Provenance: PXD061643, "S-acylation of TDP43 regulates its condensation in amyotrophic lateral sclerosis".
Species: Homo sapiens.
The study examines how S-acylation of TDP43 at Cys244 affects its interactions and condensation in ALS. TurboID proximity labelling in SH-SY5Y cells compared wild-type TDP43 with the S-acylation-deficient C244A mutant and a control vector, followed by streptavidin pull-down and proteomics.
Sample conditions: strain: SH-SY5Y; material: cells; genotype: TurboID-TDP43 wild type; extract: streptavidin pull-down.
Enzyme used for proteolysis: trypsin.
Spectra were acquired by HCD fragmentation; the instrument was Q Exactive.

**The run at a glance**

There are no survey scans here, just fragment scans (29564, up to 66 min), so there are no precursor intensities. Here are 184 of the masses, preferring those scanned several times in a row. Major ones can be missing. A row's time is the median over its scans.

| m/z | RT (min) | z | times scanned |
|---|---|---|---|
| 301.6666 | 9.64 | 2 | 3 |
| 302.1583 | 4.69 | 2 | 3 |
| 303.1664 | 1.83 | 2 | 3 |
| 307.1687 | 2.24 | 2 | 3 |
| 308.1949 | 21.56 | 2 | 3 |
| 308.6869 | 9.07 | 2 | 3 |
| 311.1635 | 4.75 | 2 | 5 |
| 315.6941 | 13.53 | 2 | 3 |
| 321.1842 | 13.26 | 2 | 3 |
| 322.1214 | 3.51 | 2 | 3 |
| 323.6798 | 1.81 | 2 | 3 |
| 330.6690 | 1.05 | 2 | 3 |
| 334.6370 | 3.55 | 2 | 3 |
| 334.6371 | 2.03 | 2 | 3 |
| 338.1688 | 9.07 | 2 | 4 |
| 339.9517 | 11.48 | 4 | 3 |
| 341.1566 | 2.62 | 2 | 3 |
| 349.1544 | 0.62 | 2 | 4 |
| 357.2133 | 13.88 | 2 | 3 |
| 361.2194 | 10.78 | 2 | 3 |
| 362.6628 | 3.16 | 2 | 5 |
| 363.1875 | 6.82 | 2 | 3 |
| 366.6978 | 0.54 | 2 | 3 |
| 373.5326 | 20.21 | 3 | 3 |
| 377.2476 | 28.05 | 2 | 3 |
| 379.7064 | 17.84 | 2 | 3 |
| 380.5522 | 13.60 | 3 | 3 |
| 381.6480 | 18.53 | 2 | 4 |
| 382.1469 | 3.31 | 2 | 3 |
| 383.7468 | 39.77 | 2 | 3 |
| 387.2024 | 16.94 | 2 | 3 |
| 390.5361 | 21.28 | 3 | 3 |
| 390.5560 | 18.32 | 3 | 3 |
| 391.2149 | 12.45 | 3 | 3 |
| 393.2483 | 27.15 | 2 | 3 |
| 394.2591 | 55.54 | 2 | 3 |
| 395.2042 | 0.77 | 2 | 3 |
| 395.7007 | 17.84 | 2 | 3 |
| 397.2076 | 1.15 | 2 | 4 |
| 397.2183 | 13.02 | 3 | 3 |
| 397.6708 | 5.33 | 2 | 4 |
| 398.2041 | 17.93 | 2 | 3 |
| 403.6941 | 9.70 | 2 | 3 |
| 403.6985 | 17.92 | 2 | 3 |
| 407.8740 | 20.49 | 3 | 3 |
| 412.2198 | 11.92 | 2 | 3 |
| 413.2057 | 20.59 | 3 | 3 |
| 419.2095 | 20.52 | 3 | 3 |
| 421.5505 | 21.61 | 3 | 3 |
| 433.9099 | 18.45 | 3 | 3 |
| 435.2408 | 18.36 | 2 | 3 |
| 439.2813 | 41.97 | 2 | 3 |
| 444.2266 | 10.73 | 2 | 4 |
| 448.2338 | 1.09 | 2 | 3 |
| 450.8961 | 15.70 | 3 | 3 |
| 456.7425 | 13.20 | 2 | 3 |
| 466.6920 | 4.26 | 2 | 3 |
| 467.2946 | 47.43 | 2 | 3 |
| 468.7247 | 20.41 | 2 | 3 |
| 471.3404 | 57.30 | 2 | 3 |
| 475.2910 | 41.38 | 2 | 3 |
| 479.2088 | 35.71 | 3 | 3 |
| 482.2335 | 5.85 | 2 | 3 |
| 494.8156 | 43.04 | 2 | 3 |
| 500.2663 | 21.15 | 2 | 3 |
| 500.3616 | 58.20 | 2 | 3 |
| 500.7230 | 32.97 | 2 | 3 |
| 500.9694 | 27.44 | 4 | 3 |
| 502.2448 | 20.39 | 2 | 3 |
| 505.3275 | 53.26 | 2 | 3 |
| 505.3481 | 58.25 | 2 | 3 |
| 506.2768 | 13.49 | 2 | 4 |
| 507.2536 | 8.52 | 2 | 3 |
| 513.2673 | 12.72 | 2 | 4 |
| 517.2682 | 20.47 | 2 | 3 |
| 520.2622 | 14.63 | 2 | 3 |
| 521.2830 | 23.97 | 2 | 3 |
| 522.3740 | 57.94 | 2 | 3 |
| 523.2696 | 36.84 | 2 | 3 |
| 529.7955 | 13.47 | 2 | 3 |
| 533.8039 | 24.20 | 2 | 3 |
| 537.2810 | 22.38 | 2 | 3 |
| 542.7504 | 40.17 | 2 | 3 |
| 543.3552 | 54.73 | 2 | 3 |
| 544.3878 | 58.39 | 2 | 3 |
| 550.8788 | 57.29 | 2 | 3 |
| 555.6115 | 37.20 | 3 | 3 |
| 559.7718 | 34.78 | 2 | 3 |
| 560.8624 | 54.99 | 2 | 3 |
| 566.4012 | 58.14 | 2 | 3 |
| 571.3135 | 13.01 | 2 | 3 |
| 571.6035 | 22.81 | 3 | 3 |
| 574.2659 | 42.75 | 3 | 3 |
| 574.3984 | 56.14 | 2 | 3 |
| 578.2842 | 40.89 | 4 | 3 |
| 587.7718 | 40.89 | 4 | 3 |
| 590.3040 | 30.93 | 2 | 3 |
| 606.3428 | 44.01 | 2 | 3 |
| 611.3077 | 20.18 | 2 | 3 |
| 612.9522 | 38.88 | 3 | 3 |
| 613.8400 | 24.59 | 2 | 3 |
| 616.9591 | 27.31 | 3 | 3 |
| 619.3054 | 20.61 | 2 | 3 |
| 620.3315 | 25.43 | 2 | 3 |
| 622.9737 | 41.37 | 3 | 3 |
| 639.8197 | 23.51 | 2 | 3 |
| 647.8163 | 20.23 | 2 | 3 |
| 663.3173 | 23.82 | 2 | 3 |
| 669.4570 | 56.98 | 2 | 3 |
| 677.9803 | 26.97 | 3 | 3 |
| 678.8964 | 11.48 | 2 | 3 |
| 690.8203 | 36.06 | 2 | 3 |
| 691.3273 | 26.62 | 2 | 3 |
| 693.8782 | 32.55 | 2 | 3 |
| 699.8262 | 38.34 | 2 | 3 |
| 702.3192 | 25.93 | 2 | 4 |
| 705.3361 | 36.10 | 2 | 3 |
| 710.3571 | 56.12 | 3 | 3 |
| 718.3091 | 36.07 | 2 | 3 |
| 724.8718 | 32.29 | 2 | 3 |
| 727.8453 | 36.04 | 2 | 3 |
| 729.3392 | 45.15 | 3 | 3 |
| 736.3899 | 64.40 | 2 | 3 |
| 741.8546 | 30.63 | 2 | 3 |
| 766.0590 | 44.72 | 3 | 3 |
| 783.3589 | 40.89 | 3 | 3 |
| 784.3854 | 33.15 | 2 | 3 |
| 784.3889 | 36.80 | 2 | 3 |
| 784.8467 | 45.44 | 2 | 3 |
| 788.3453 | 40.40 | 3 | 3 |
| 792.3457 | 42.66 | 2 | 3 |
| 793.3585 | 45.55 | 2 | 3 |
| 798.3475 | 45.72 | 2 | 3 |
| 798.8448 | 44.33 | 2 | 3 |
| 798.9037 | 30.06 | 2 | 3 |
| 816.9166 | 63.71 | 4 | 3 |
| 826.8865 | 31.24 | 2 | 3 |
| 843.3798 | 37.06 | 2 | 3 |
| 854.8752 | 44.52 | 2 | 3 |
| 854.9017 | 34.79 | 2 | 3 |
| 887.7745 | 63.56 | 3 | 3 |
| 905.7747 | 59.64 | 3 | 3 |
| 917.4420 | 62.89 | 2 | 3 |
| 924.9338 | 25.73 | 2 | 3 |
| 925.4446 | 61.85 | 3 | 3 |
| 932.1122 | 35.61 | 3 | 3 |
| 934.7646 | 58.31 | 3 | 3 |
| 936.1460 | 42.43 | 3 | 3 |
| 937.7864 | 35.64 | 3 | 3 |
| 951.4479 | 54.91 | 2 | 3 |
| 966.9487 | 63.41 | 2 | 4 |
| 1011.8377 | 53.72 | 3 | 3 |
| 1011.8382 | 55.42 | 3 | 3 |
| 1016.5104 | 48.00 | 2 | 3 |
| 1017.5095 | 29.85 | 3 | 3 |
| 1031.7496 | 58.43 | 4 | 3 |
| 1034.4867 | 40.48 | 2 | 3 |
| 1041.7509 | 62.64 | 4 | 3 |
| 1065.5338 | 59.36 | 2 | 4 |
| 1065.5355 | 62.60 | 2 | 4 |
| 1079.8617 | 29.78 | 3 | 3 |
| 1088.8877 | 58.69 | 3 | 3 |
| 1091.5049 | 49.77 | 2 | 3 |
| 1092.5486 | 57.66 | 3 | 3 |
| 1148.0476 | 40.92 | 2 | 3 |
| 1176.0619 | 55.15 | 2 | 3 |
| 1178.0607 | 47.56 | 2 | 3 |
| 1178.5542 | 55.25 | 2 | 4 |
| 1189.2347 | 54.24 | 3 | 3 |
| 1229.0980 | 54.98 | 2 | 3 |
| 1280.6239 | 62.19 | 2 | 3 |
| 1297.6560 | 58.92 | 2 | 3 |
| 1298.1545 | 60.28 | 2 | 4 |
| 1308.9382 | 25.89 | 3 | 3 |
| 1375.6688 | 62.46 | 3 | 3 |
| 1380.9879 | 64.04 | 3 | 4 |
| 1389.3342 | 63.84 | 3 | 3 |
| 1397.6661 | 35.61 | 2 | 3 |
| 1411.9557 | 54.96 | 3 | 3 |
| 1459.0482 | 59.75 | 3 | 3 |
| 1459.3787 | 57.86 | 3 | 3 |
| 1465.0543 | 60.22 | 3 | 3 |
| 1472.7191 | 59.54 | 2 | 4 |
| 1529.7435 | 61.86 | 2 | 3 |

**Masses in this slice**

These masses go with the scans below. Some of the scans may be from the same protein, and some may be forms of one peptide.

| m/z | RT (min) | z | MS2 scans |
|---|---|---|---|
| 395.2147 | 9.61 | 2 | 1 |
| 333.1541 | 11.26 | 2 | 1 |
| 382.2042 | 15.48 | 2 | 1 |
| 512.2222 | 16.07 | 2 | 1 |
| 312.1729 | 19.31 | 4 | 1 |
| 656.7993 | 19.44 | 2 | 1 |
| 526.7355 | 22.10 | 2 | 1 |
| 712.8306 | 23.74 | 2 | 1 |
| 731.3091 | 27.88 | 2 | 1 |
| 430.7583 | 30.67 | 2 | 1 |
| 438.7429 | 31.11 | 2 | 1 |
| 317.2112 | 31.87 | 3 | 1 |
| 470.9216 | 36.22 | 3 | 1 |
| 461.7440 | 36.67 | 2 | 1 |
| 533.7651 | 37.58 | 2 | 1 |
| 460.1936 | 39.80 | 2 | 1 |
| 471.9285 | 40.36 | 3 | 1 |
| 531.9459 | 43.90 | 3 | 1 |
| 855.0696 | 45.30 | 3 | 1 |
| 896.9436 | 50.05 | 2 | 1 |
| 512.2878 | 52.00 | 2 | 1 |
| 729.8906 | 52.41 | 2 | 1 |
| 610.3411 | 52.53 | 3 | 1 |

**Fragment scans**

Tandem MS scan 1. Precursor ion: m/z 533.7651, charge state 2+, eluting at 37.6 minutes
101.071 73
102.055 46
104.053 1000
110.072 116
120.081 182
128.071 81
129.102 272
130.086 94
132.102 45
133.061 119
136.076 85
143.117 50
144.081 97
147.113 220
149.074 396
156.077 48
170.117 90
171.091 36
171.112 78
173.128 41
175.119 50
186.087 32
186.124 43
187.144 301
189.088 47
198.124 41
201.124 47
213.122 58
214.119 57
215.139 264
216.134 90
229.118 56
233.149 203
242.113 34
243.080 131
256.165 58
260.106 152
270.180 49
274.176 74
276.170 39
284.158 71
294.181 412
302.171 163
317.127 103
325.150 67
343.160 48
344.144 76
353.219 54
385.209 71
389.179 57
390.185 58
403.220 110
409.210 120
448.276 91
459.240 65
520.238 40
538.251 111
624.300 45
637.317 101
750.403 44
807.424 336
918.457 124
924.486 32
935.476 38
ID: MQGLVEDFK
Confidence: secure
Source protein: Keratin, type II cytoskeletal 8 (KRT8, P05787) (or a close relative)
Fragment annotation: y1 +K 147.11, y2 +F 294.18, y3 +D 409.21, y4 +E 538.25, y5 +V 637.32, y6 +L 750.40, y7 +G 807.42, y8 +Q 935.48, b2 +MQ 260.11, b3 +G 317.13, y1-H2O 129.10, y1-NH3 130.09, y2-H2O 276.17, y4-H2O 520.24, y8-NH3 918.46, y8-H2O(2+) 459.24, b2-NH3 243.08, GL-CO internal 143.12, GL internal 171.11, QG internal 186.09, VE-CO internal 201.12, VE internal 229.12, GLV internal 270.18, VED internal 344.14, immonium Q 101.07, immonium E 102.06, immonium M 104.05, immonium F 120.08

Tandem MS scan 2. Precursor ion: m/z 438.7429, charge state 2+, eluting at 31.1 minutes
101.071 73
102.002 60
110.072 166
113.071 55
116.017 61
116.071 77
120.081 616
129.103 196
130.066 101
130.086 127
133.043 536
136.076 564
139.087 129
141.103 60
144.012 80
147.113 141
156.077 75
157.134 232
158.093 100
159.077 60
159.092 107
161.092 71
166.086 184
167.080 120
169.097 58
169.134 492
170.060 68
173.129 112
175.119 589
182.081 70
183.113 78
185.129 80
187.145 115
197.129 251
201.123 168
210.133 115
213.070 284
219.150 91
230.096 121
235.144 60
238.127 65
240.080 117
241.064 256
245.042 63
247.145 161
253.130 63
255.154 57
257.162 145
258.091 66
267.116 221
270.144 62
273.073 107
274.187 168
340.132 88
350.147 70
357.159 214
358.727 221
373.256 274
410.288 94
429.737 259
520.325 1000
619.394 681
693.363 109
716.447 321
ID: C(cam)PVFVVR
Confidence: secure
Source protein: pre-mRNA 3' end processing protein WDR33 (WDR33, Q9C0J8)
Fragment annotation: y1 +R 175.12, y2 +V 274.19, y3 +V 373.26, y4 +F 520.33, y5 +V 619.39, y6 +P 716.45, y6(2+) 358.73, b2 +C(cam)P 258.09, b3 +V 357.16, y1-NH3 158.09, y2-NH3 257.16, b2-H2O 240.08, a1 133.04, a2 230.10, parent-H2O(2+) 429.74, PV-CO internal 169.13, PV internal 197.13, VF-CO internal 219.15, VF internal 247.15, immonium F 120.08

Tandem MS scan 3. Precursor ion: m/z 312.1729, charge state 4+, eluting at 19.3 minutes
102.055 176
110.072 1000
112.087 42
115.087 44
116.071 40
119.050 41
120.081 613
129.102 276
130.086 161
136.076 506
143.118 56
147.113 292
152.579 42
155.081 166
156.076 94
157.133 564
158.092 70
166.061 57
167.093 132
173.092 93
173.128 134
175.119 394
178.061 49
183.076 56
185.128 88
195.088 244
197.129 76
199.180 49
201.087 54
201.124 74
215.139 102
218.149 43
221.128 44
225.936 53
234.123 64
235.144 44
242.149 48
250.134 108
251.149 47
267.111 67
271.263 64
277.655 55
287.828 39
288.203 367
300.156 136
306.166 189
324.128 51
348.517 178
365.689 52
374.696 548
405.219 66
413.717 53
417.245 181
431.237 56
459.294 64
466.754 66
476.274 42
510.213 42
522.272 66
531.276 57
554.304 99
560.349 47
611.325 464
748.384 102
ID: AIEALHGHELR
Confidence: secure
Source protein: RNA-binding protein 14 (RBM14, Q96PK6)
Fragment annotation: y1 +R 175.12, y2 +L 288.20, y3 +E 417.25, y4 +H 554.30, y4(2+) 277.66, y5 +G 611.33, y5(2+) 306.17, y6 +H 748.38, y6(2+) 374.70, y6(3+) 250.13, y7(2+) +L 431.24, y7(3+) 287.83, y8(2+) +A 466.75, y9(2+) +E 531.28, b2 +AI 185.13, y1-NH3 158.09, y6-H2O(2+) 365.69, y9-H2O(2+) 522.27, a2 157.13, HG-CO internal 167.09, EA-CO internal 173.09, EA-H2O internal 183.08, HG internal 195.09, EA internal 201.09, LH internal 251.15, HE internal 267.11, GHE internal 324.13, immonium E 102.06, immonium H 110.07, immonium R-NH3 112.09

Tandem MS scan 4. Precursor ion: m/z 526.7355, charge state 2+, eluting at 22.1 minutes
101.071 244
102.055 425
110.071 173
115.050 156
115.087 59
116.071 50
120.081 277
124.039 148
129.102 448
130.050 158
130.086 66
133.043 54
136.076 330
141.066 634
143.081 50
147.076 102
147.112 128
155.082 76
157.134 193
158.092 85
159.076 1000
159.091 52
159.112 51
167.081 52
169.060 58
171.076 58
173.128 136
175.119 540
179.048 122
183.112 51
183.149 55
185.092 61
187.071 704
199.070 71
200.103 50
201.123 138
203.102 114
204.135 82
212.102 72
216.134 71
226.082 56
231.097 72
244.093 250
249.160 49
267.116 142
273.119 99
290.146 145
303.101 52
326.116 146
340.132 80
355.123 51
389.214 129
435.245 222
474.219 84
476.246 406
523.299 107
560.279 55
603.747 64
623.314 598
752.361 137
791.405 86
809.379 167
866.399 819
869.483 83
ID: GEGGEFSVDR
Confidence: secure
Source protein: SERPINE1 mRNA-binding protein 1 (SERBP1, Q8NC51)
Fragment annotation: y1 +R 175.12, y2 +D 290.15, y3 +V 389.21, y4 +S 476.25, y5 +F 623.31, y6 +E 752.36, y7 +G 809.38, y8 +G 866.40, b2 +GE 187.07, b3 +G 244.09, y1-NH3 158.09, y2-NH3 273.12, b2-H2O 169.06, b3-H2O 226.08, a2 159.08, GG internal 115.05, immonium E 102.06, immonium F 120.08

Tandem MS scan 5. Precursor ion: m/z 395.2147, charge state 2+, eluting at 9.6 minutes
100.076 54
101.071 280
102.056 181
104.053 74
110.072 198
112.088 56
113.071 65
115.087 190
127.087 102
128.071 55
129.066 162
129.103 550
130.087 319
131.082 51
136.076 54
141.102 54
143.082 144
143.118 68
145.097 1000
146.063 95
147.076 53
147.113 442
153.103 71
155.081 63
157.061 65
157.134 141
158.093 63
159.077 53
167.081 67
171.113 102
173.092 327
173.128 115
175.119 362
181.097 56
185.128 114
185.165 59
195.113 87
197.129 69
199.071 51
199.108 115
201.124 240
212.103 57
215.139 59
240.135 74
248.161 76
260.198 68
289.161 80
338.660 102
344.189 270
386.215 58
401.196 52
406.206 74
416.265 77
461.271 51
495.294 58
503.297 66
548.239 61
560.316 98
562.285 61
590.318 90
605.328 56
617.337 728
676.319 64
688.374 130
ID: TAGGSGLAR
Confidence: secure
Source protein: E3 ubiquitin-protein ligase TRIP12 (TRIP12, Q14669)
Fragment annotation: y1 +R 175.12, y4 +GLA 416.27, y5 +S 503.30, y6 +G 560.32, y7 +G 617.34, y8 +A 688.37, b2 +TA 173.09, y1-NH3 158.09, b2-H2O 155.08, b3-H2O 212.10, a2 145.10, immonium R-NH3 112.09

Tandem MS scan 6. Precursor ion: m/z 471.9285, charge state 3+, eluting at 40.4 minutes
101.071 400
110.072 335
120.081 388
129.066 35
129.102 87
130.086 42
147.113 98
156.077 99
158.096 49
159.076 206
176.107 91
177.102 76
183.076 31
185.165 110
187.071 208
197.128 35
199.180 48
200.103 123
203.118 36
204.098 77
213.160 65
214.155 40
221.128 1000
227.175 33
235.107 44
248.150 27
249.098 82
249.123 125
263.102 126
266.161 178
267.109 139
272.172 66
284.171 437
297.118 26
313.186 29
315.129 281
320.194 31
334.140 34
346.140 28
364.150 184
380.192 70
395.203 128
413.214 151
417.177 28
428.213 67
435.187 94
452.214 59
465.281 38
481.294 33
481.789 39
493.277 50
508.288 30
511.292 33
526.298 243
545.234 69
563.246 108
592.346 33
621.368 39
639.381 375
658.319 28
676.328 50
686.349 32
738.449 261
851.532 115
ID: TFDAQIVIIEHK
Confidence: secure
Source protein: Eukaryotic peptide chain release factor GTP-binding subunit ERF3A (GSPT1, P15170)
Fragment annotation: y1 +K 147.11, y2 +H 284.17, y3 +E 413.21, y4 +I 526.30, y5 +I 639.38, y5(2+) 320.19, y6 +V 738.45, y7 +I 851.53, b2 +TF 249.12, b3 +D 364.15, b4 +A 435.19, b5 +Q 563.25, b6 +I 676.33, y1-H2O 129.10, y1-NH3 130.09, y2-H2O 266.16, y3-H2O 395.20, y4-H2O 508.29, y5-H2O 621.37, y8-H2O(2+) 481.29, y8-NH3(2+) 481.79, b3-H2O 346.14, b4-H2O 417.18, b5-H2O 545.23, b6-H2O 658.32, a2 221.13, DA-CO internal 159.08, IV-CO internal 185.17, DA internal 187.07, II-CO internal 199.18, AQ internal 200.10, IV internal 213.16, II internal 227.18, FD-CO internal 235.11, EH-H2O internal 249.10, FD internal 263.10, EH internal 267.11, AQI internal 313.19, DAQ internal 315.13, FDA internal 334.14, IEH internal 380.19, DAQI internal 428.21, IIEH internal 493.28, immonium Q 101.07, immonium H 110.07, immonium F 120.08

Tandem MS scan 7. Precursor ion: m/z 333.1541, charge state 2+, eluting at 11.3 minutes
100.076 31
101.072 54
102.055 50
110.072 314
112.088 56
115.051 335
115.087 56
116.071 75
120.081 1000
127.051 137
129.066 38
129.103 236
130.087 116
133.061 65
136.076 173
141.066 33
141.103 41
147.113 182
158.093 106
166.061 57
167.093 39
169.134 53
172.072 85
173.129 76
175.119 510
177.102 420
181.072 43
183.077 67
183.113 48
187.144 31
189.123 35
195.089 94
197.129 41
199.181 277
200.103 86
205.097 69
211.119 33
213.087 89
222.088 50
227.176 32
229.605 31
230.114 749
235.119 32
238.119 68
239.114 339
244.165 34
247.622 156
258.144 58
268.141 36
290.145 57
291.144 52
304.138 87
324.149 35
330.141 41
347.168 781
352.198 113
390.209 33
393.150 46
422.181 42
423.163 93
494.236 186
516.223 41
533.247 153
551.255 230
ID: GGGFGDR
Confidence: probable
Source protein: Probable ATP-dependent RNA helicase DDX17 (DDX17, Q92841)
Fragment annotation: y1 +R 175.12, y2 +D 290.15, y3 +G 347.17, y4 +F 494.24, y4(2+) 247.62, y5 +G 551.26, b2 +GG 115.05, b3 +G 172.07, y1-NH3 158.09, y3-NH3 330.14, y5-H2O 533.25, parent-H2O(2+) 324.15, GF-CO internal 177.10, GF internal 205.10, immonium R-NH3 112.09, immonium F 120.08

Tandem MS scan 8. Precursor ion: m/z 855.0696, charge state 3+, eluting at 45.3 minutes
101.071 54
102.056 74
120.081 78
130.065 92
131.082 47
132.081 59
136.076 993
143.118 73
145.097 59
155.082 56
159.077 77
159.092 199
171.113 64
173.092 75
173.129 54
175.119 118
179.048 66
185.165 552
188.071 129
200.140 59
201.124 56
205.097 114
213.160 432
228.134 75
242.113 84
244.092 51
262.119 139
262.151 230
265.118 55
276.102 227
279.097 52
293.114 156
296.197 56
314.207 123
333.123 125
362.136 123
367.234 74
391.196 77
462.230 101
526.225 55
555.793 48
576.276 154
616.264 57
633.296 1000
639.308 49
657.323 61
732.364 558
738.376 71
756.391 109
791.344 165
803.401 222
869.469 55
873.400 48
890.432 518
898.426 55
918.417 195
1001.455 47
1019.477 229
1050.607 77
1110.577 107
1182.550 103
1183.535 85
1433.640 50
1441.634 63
ID: unidentified

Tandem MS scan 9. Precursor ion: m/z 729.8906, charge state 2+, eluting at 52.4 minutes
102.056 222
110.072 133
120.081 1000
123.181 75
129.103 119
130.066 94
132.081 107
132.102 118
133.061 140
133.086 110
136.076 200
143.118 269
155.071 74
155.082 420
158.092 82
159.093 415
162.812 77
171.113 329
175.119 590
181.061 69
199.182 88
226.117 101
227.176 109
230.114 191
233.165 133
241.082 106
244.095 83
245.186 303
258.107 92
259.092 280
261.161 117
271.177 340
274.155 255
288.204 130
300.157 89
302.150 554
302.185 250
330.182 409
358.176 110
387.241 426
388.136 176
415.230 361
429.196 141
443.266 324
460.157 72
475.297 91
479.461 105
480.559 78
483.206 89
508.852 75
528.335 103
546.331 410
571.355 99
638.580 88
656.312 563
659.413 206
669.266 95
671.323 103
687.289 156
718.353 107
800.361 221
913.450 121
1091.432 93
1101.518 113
ID: GIEEEEILPGFIL
Confidence: secure
Source protein: Eukaryotic peptide chain release factor GTP-binding subunit ERF3A (GSPT1, P15170) (or a close relative)
Fragment annotation: y1 +L 132.10, y2 +I 245.19, y5 +PGF 546.33, y6 +L 659.41, b2 +GI 171.11, b3 +E 300.16, b4 +E 429.20, b6 +EE 687.29, b7 +I 800.36, b8 +L 913.45, y2-H2O 227.18, b6-H2O 669.27, a2 143.12, PGF internal 302.15, EEE internal 388.14, immonium E 102.06, immonium F 120.08

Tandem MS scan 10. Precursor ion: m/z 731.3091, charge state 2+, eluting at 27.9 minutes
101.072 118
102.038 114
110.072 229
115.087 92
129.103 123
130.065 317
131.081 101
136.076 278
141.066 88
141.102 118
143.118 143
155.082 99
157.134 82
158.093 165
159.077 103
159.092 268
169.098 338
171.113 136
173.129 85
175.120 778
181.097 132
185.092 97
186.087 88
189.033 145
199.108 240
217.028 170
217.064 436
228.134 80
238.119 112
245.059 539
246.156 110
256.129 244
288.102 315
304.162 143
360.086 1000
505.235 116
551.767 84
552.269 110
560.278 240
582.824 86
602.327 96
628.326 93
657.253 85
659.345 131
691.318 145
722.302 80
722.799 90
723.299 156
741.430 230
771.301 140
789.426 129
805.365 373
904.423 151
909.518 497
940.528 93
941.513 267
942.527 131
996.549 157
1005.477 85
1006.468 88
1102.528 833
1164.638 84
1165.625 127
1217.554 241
ID: M(ox)D(-h2o)DPTVNWSNER
Confidence: probable
Source protein: Eukaryotic peptide chain release factor GTP-binding subunit ERF3A (GSPT1, P15170)
Fragment annotation: y1 +R 175.12, y2 +E 304.16, y4 +SN 505.24, y5 +W 691.32, y6 +N 805.37, y7 +V 904.42, y8 +T 1005.48, y9 +P 1102.53, y9(2+) 551.77, y10 +D 1217.55, b2 +M(ox)D(-h2o) 245.06, b3 +D 360.09, b6 +PTV 657.25, b7 +N 771.30, y1-NH3 158.09, a2 217.06, parent-H2O(2+) 722.30, parent-NH3(2+) 722.80, PT-CO internal 171.11, PT-H2O internal 181.10, PT internal 199.11, immonium W 159.09, y9(2+) 13C 552.27, parent-NH3(2+) 13C 723.30

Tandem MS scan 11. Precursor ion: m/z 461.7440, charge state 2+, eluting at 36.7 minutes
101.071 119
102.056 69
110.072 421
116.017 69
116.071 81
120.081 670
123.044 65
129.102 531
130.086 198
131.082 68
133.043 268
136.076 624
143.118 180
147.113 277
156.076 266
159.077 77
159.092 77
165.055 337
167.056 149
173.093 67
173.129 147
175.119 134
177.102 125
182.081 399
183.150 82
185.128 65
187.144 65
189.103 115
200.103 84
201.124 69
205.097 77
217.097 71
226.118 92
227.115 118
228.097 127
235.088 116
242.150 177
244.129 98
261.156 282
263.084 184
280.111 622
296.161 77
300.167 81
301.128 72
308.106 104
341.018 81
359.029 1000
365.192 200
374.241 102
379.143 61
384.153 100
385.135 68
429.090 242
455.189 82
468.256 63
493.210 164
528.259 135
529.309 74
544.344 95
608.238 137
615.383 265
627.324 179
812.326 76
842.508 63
ID: C(cam)FAGLLNK
Confidence: secure
Source protein: MMS19 nucleotide excision repair protein homolog (MMS19, Q96T76)
Fragment annotation: y1 +K 147.11, y2 +N 261.16, y3 +L 374.24, y5 +GL 544.34, y6 +A 615.38, b2 +C(cam)F 308.11, b3 +A 379.14, y1-H2O 129.10, y1-NH3 130.09, y2-NH3 244.13, a1 133.04, a2 280.11, AGL internal 242.15, immonium F 120.08

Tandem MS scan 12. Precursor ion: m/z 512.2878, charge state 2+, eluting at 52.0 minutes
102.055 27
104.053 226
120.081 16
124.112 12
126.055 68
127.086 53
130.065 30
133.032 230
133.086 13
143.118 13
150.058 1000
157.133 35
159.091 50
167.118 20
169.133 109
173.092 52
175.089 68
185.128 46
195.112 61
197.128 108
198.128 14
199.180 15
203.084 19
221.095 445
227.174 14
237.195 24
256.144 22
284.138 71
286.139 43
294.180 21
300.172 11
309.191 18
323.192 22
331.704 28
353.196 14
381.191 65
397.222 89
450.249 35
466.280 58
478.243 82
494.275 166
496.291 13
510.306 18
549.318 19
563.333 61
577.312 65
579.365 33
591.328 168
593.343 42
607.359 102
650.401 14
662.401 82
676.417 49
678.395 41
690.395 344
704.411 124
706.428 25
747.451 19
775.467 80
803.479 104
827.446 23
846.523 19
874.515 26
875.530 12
ID: VPPPWLIAM
Confidence: secure
Source protein: Splicing factor 3B subunit 2 (SF3B2, Q13435)
Fragment annotation: y1 +M 150.06, y2 +A 221.10, y7 827.45, b2 +VP 197.13, b3 +P 294.18, b5 +PW 577.31, b6 +L 690.40, b7 +I 803.48, b8 +A 874.52, y2-H2O 203.08, a2 169.13, a5 549.32, a6 662.40, a8 846.52, IA-CO internal 157.13, PP-CO internal 167.12, IA internal 185.13, PP internal 195.11, LI-CO internal 199.18, LI internal 227.17, PW-CO internal 256.14, PW internal 284.14, WL internal 300.17, PPW internal 381.19, PWL internal 397.22, PPPW internal 478.24, PPWL internal 494.28, PWLI internal 510.31, PPPWL internal 591.33, PPWLI internal 607.36, PPWLIA internal 678.40, PPPWLI internal 704.41, immonium M 104.05, immonium W 159.09

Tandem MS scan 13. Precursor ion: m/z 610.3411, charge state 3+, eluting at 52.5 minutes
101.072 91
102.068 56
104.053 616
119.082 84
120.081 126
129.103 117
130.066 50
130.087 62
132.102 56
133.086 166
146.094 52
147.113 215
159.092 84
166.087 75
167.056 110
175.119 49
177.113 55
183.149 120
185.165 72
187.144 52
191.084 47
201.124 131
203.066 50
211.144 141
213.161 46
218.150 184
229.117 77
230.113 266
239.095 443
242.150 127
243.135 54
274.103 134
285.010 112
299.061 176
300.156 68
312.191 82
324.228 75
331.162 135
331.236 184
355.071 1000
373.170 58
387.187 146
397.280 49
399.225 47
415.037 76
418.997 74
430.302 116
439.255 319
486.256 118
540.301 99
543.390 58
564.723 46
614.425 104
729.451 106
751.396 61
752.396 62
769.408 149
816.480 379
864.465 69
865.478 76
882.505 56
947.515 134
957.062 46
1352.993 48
ID: TQTPLLDLMSDALVLAK
Confidence: secure
Source protein: Glycylpeptide N-tetradecanoyltransferase 1 (NMT1, P30419)
Fragment annotation: y1 +K 147.11, y2 +A 218.15, y3 +L 331.24, y4 +V 430.30, y5 +L 543.39, y6 +A 614.43, y7 +D 729.45, y8 +S 816.48, y9 +M 947.52, b2 +TQ 230.11, b3 +T 331.16, b7 769.41, y1-H2O 129.10, y1-NH3 130.09, y2-NH3 201.12, b7-H2O 751.40, SDA internal 274.10, DAL internal 300.16, TPL internal 312.19, PLL internal 324.23, SDAL internal 387.19, ALVL internal 397.28, DALV internal 399.23, PLLD internal 439.26, immonium Q 101.07, immonium M 104.05

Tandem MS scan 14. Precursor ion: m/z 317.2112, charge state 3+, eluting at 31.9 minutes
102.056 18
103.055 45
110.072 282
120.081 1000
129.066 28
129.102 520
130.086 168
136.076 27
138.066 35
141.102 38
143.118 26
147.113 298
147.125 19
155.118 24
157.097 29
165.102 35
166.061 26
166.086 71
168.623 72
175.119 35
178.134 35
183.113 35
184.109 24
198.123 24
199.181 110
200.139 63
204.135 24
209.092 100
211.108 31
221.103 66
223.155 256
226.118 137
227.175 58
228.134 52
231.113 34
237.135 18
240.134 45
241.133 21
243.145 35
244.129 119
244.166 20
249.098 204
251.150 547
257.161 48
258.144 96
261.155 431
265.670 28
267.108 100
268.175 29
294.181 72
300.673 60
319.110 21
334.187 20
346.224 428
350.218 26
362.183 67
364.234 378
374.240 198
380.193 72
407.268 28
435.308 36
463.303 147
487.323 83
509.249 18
ID: HLIVLINK
Confidence: secure
Source protein: Eukaryotic peptide chain release factor GTP-binding subunit ERF3A (GSPT1, P15170) (or a close relative)
Fragment annotation: y1 +K 147.11, y2 +N 261.16, y3 +I 374.24, y4 +L 487.32, y4(2+) 244.17, b2 +HL 251.15, b3 +I 364.23, b4 +V 463.30, y1-H2O 129.10, y1-NH3 130.09, y2-H2O 243.15, y2-NH3 244.13, b3-H2O 346.22, a2 223.16, a4 435.31, LI-CO internal 199.18, IN-CO internal 200.14, LI internal 227.18, IN internal 228.13, immonium H 110.07

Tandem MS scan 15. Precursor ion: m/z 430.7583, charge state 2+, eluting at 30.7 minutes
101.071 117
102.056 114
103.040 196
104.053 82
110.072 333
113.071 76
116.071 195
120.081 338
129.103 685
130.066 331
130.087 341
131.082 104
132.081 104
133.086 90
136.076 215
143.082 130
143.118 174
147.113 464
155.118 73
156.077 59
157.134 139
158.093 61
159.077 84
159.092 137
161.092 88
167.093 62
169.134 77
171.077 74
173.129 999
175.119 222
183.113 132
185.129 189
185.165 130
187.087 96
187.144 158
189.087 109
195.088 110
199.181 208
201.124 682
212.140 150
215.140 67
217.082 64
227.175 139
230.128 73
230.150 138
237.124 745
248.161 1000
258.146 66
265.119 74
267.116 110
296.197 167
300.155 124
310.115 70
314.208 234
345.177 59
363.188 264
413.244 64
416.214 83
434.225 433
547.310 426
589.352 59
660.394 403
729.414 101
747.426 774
ID: TVLLSEAK
Confidence: favoured
Source protein: Janus kinase and microtubule-interacting protein 3 (JAKMIP3, Q5VZ66), if the peptide is right
Fragment annotation: y1 +K 147.11, y4 +SEA 434.23, y5 +L 547.31, y6 +L 660.39, b2 +TV 201.12, b3 +L 314.21, y1-H2O 129.10, y1-NH3 130.09, y4-H2O 416.21, b2-H2O 183.11, b3-H2O 296.20, a2 173.13, immonium E 102.06

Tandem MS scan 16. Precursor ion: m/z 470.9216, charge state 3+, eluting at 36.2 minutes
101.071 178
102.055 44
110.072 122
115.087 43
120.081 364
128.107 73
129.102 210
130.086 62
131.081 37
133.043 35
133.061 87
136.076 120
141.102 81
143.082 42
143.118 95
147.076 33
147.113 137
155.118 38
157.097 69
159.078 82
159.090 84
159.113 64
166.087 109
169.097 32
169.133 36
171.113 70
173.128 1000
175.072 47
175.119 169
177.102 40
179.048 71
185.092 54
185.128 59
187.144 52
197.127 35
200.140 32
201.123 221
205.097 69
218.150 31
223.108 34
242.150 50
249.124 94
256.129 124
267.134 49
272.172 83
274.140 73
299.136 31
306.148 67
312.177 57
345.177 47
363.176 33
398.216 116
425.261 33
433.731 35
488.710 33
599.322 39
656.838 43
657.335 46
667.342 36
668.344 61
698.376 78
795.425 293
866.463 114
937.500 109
ID: TVSSVAAPSWLHR
Confidence: secure
Source protein: Vigilin (HDLBP, Q00341)
Fragment annotation: y1 +R 175.12, y2 +H 312.18, y3 +L 425.26, y5 +SW 698.38, y6 +P 795.43, y6(2+) 398.22, y7 +A 866.46, y7(2+) 433.73, y8 +A 937.50, b2 +TV 201.12, a2 173.13, AA-CO internal 115.09, AP-CO internal 141.10, AA internal 143.08, VA-CO internal 143.12, SS-CO internal 147.08, PS-CO internal 157.10, AP internal 169.10, VA internal 171.11, SS internal 175.07, PS internal 185.09, VAA internal 242.15, APS internal 256.13, VSS internal 274.14, SSVA internal 345.18, immonium H 110.07, immonium W 159.09

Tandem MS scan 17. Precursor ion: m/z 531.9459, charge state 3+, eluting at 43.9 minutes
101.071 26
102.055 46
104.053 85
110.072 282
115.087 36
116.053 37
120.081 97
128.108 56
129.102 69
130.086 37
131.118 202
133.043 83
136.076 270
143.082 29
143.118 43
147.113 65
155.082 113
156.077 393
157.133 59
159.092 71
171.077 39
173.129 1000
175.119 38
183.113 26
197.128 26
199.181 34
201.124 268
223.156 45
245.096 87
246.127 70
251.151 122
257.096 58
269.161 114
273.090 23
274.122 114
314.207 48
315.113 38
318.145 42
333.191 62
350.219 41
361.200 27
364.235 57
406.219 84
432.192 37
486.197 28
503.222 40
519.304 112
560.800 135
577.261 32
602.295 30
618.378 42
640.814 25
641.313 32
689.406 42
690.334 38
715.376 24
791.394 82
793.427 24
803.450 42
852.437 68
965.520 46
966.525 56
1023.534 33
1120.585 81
ID: SIIC(cam)PGYNAVLHIH
Confidence: secure
Source protein: Eukaryotic peptide chain release factor GTP-binding subunit ERF3A (GSPT1, P15170) (or a close relative)
Fragment annotation: y1 +H 156.08, y2 +I 269.16, y3 +H 406.22, y4 +L 519.30, y5 +V 618.38, y6 +A 689.41, y7 +N 803.45, y8 +Y 966.53, y9 +G 1023.53, y10 +P 1120.59, y10(2+) 560.80, y11(2+) +C(cam) 640.81, b2 +SI 201.12, b3 +I 314.21, y2-H2O 251.15, b2-H2O 183.11, a2 173.13, PG internal 155.08, IC(cam)-CO internal 246.13, IC(cam) internal 274.12, C(cam)PG internal 315.11, PGY internal 318.15, VLH internal 350.22, LHI internal 364.24, PGYNA internal 503.22, PGYNAV internal 602.30, immonium H 110.07, immonium C(cam) 133.04, immonium Y 136.08, y11(2+) 13C 641.31

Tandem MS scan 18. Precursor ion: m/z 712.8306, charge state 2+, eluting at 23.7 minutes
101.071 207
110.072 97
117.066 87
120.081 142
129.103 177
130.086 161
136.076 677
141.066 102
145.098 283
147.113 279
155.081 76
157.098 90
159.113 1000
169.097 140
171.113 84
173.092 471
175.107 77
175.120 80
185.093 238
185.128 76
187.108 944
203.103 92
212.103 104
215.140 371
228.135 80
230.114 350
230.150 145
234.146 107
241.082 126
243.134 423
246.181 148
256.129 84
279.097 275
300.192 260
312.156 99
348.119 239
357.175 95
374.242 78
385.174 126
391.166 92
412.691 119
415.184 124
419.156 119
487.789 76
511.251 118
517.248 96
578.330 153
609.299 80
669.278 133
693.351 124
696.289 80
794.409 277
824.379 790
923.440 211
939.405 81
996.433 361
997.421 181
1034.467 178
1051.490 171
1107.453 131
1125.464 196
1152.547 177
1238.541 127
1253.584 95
ID: SVLEGDPSENYSK
Confidence: secure
Source protein: DNA mismatch repair protein Msh6 (MSH6, P52701)
Fragment annotation: y1 +K 147.11, y2 +S 234.15, y4 +NY 511.25, y7 +PSE 824.38, y7(2+) 412.69, y8 +D 939.41, y9 +G 996.43, y10 +E 1125.46, y11 +L 1238.54, b2 +SV 187.11, b3 +L 300.19, y1-H2O 129.10, y1-NH3 130.09, y10-H2O 1107.45, b2-H2O 169.10, a2 159.11, PS-CO internal 157.10, PS internal 185.09, LE-CO internal 215.14, LE internal 243.13, LEGD internal 415.18, immonium Y 136.08

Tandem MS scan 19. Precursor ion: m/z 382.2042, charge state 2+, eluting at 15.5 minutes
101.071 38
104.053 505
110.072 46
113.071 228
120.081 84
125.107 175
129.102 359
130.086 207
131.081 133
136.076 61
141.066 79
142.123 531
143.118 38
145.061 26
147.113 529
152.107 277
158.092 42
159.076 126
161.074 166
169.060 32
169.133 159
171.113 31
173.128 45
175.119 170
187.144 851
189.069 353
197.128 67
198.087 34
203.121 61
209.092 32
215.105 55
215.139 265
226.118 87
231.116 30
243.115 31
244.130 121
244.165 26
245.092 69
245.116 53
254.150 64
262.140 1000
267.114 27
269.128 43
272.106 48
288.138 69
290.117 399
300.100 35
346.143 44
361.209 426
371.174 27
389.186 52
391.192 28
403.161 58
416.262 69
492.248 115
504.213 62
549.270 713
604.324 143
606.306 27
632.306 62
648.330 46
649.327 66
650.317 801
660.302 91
ID: LTGMVDK
Confidence: secure
Source protein: Eukaryotic peptide chain release factor GTP-binding subunit ERF3A (GSPT1, P15170) (or a close relative)
Fragment annotation: y1 +K 147.11, y2 +D 262.14, y3 +V 361.21, y4 +M 492.25, y5 +G 549.27, y6 +T 650.32, b2 +LT 215.14, y1-H2O 129.10, y1-NH3 130.09, y2-H2O 244.13, y2-NH3 245.12, y6-H2O 632.31, b2-H2O 197.13, b3-H2O 254.15, a2 187.14, a3 244.17, TG-CO internal 131.08, TG-H2O internal 141.07, TG internal 159.08, GM-CO internal 161.07, GM internal 189.07, MV-CO internal 203.12, VD internal 215.11, MV internal 231.12, TGM-H2O internal 272.11, GMV internal 288.14, TGM internal 290.12, MVD internal 346.14, TGMV internal 389.19, immonium M 104.05

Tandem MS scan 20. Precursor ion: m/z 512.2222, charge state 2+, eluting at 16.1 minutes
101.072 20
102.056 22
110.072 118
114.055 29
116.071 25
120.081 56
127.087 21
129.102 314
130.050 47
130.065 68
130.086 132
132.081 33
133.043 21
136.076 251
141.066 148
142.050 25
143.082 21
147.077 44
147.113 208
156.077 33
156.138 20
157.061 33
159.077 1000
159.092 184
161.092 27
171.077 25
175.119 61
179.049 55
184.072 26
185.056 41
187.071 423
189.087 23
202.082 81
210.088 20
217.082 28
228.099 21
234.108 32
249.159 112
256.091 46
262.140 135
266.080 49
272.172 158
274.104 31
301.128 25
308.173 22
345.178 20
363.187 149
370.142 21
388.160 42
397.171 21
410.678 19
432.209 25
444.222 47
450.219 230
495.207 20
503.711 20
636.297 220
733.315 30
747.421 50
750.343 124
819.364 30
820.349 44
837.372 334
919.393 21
ID: DASNWSTDK
Confidence: secure
Source protein: Activator of 90 kDa heat shock protein ATPase homolog 1 (AHSA1, O95433)
Fragment annotation: y1 +K 147.11, y2 +D 262.14, y3 +T 363.19, y4 +S 450.22, y5 +W 636.30, y6 +N 750.34, y7 +S 837.37, b2 +DA 187.07, b3 +S 274.10, y1-H2O 129.10, y1-NH3 130.09, y3-H2O 345.18, y4-H2O 432.21, y6-NH3 733.32, y7-H2O 819.36, y7-NH3 820.35, y7-NH3(2+) 410.68, b3-H2O 256.09, a2 159.08, parent-NH3(2+) 503.71, ST-CO internal 161.09, ST-H2O internal 171.08, SN-H2O internal 184.07, ST internal 189.09, SN internal 202.08, TD internal 217.08, NW internal 301.13, SNW internal 388.16, immonium W 159.09

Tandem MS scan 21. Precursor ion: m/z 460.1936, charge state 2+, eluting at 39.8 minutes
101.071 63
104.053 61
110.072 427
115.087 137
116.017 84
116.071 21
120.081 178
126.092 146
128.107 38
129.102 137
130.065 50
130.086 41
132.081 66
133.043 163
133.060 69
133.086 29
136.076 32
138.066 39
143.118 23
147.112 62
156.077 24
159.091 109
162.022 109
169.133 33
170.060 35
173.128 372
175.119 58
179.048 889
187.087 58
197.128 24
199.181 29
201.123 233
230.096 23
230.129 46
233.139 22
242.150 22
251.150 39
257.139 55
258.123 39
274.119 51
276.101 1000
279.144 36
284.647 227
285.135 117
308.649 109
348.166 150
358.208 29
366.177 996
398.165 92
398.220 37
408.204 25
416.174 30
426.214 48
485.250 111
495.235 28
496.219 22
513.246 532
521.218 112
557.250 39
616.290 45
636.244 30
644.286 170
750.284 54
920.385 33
ID: DIHFMPC(cam)
Confidence: probable
Source protein: Eukaryotic peptide chain release factor GTP-binding subunit ERF3A (GSPT1, P15170) (or a close relative)
Fragment annotation: y1 +C(cam) 179.05, y2 +P 276.10, b3 +DIH 366.18, b4 +F 513.25, b5 +M 644.29, b3-H2O 348.17, b4-H2O 495.24, a2 201.12, a4 485.25, a5 616.29, IH internal 251.15, HF-CO internal 257.14, HF internal 285.14, IHF internal 398.22, HFM internal 416.17, immonium M 104.05, immonium H 110.07, immonium F 120.08, immonium C(cam) 133.04

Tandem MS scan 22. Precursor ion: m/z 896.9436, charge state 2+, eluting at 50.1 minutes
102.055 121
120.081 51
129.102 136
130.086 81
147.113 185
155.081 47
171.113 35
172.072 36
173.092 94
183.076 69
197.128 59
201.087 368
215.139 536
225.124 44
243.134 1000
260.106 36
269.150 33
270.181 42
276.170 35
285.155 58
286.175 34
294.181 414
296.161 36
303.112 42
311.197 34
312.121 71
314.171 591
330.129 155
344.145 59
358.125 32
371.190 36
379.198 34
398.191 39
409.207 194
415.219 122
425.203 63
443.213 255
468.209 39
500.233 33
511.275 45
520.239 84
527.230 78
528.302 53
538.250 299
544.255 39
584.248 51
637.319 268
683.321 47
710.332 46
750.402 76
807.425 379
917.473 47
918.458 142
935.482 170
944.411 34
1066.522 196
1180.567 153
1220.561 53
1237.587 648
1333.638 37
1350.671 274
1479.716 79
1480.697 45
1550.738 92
Against scan 1, the neutral mass is about 726.36 Da heavier. The peaks in common include scan 1's y1, y2, y3, y4, y5, y6, y7 and y8.
ID: LEAELGNMQGLVEDFK
Confidence: secure
Source protein: Keratin, type II cytoskeletal 8 (KRT8, P05787) (or a close relative)
Fragment annotation: y1 +K 147.11, y2 +F 294.18, y3 +D 409.21, y4 +E 538.25, y5 +V 637.32, y6 +L 750.40, y7 +G 807.43, y8 +Q 935.48, y9 +M 1066.52, y10 +N 1180.57, y11 +G 1237.59, y12 +L 1350.67, y13 +E 1479.72, y14 +A 1550.74, b2 +LE 243.13, b3 +A 314.17, b4 +E 443.21, y1-H2O 129.10, y1-NH3 130.09, y2-H2O 276.17, y4-H2O 520.24, y8-H2O 917.47, y8-NH3 918.46, y11-NH3 1220.56, y12-NH3 1333.64, b2-H2O 225.12, b3-H2O 296.16, b4-H2O 425.20, b7-NH3 710.33, a2 215.14, a3 286.18, a4 415.22, LG internal 171.11, GN internal 172.07, EA-CO internal 173.09, EA-H2O internal 183.08, EA internal 201.09, MQ internal 260.11, GLV internal 270.18, LGN internal 285.16, GNM internal 303.11, EAE-H2O internal 312.12, EAE internal 330.13, VED internal 344.15, AELG internal 371.19, immonium E 102.06, immonium F 120.08

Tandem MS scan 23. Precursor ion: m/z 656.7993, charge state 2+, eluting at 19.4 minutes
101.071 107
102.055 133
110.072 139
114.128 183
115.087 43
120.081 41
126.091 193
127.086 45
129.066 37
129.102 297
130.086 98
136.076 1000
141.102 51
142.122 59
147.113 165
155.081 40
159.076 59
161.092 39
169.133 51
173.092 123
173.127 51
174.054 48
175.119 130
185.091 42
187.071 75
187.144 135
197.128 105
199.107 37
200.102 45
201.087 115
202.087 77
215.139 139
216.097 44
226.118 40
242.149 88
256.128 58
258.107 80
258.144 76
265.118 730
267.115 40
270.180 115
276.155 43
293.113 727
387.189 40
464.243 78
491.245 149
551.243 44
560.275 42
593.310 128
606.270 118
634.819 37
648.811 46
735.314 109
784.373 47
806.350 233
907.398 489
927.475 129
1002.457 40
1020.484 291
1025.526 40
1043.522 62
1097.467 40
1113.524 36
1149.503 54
ID: YEITAEDSQEK
Confidence: secure
Source protein: Phosphorylated adapter RNA export protein (PHAX, Q9H814)
Fragment annotation: y1 +K 147.11, y2 +E 276.16, y4 +SQ 491.25, y5 +D 606.27, y6 +E 735.31, y7 +A 806.35, y8 +T 907.40, y9 +I 1020.48, b2 +YE 293.11, y1-H2O 129.10, y1-NH3 130.09, y2-H2O 258.14, y3-NH3 387.19, b5-H2O 560.28, a2 265.12, TA-H2O internal 155.08, TA internal 173.09, IT-CO internal 187.14, IT-H2O internal 197.13, AE internal 201.09, IT internal 215.14, SQ internal 216.10, QE internal 258.11, immonium Q 101.07, immonium E 102.06, immonium Y 136.08

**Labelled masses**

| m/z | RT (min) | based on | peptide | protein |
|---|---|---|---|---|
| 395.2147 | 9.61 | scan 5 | TAGGSGLAR | TRIP12 |
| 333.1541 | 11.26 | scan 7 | GGGFGDR | DDX17 |
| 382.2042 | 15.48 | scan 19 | LTGMVDK | GSPT1 (or a close relative) |
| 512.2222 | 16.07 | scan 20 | DASNWSTDK | AHSA1 |
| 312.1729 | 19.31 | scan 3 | AIEALHGHELR | RBM14 |
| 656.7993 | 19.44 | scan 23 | YEITAEDSQEK | PHAX |
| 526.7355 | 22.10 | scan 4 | GEGGEFSVDR | SERBP1 |
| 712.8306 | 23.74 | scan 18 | SVLEGDPSENYSK | MSH6 |
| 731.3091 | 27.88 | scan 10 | M(ox)D(-h2o)DPTVNWSNER | GSPT1 |
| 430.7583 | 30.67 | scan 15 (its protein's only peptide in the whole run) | TVLLSEAK (uncertain) | JAKMIP3, if the peptide is right (rests on one peptide) |
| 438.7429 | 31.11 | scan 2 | C(cam)PVFVVR | WDR33 |
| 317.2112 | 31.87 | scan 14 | HLIVLINK | GSPT1 (or a close relative) |
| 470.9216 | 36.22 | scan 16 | TVSSVAAPSWLHR | HDLBP |
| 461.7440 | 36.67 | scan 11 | C(cam)FAGLLNK | MMS19 |
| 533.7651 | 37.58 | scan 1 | MQGLVEDFK | KRT8 (or a close relative) |
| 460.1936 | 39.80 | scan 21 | DIHFMPC(cam) | GSPT1 (or a close relative) |
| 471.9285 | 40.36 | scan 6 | TFDAQIVIIEHK | GSPT1 |
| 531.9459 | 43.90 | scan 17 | SIIC(cam)PGYNAVLHIH | GSPT1 (or a close relative) |
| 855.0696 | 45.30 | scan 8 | unknown | - |
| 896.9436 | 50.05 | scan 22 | LEAELGNMQGLVEDFK | KRT8 (or a close relative) |
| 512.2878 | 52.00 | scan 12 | VPPPWLIAM | SF3B2 |
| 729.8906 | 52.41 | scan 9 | GIEEEEILPGFIL | GSPT1 (or a close relative) |
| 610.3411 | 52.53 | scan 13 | TQTPLLDLMSDALVLAK | NMT1 |

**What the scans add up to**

- Scans 1 and 22: 2 peptides of Keratin, type II cytoskeletal 8 (KRT8, P05787). These scans cover residues 161-176 of its 483 residues.
- Scans 6, 9, 10, 14, 17, 19 and 21: 7 peptides of Eukaryotic peptide chain release factor GTP-binding subunit ERF3A (GSPT1, P15170). These scans cover residues 97-103, 214-233, 255-261, 368-380 and 392-417 of its 499 residues. 5 of the peptides could also come from a close relative.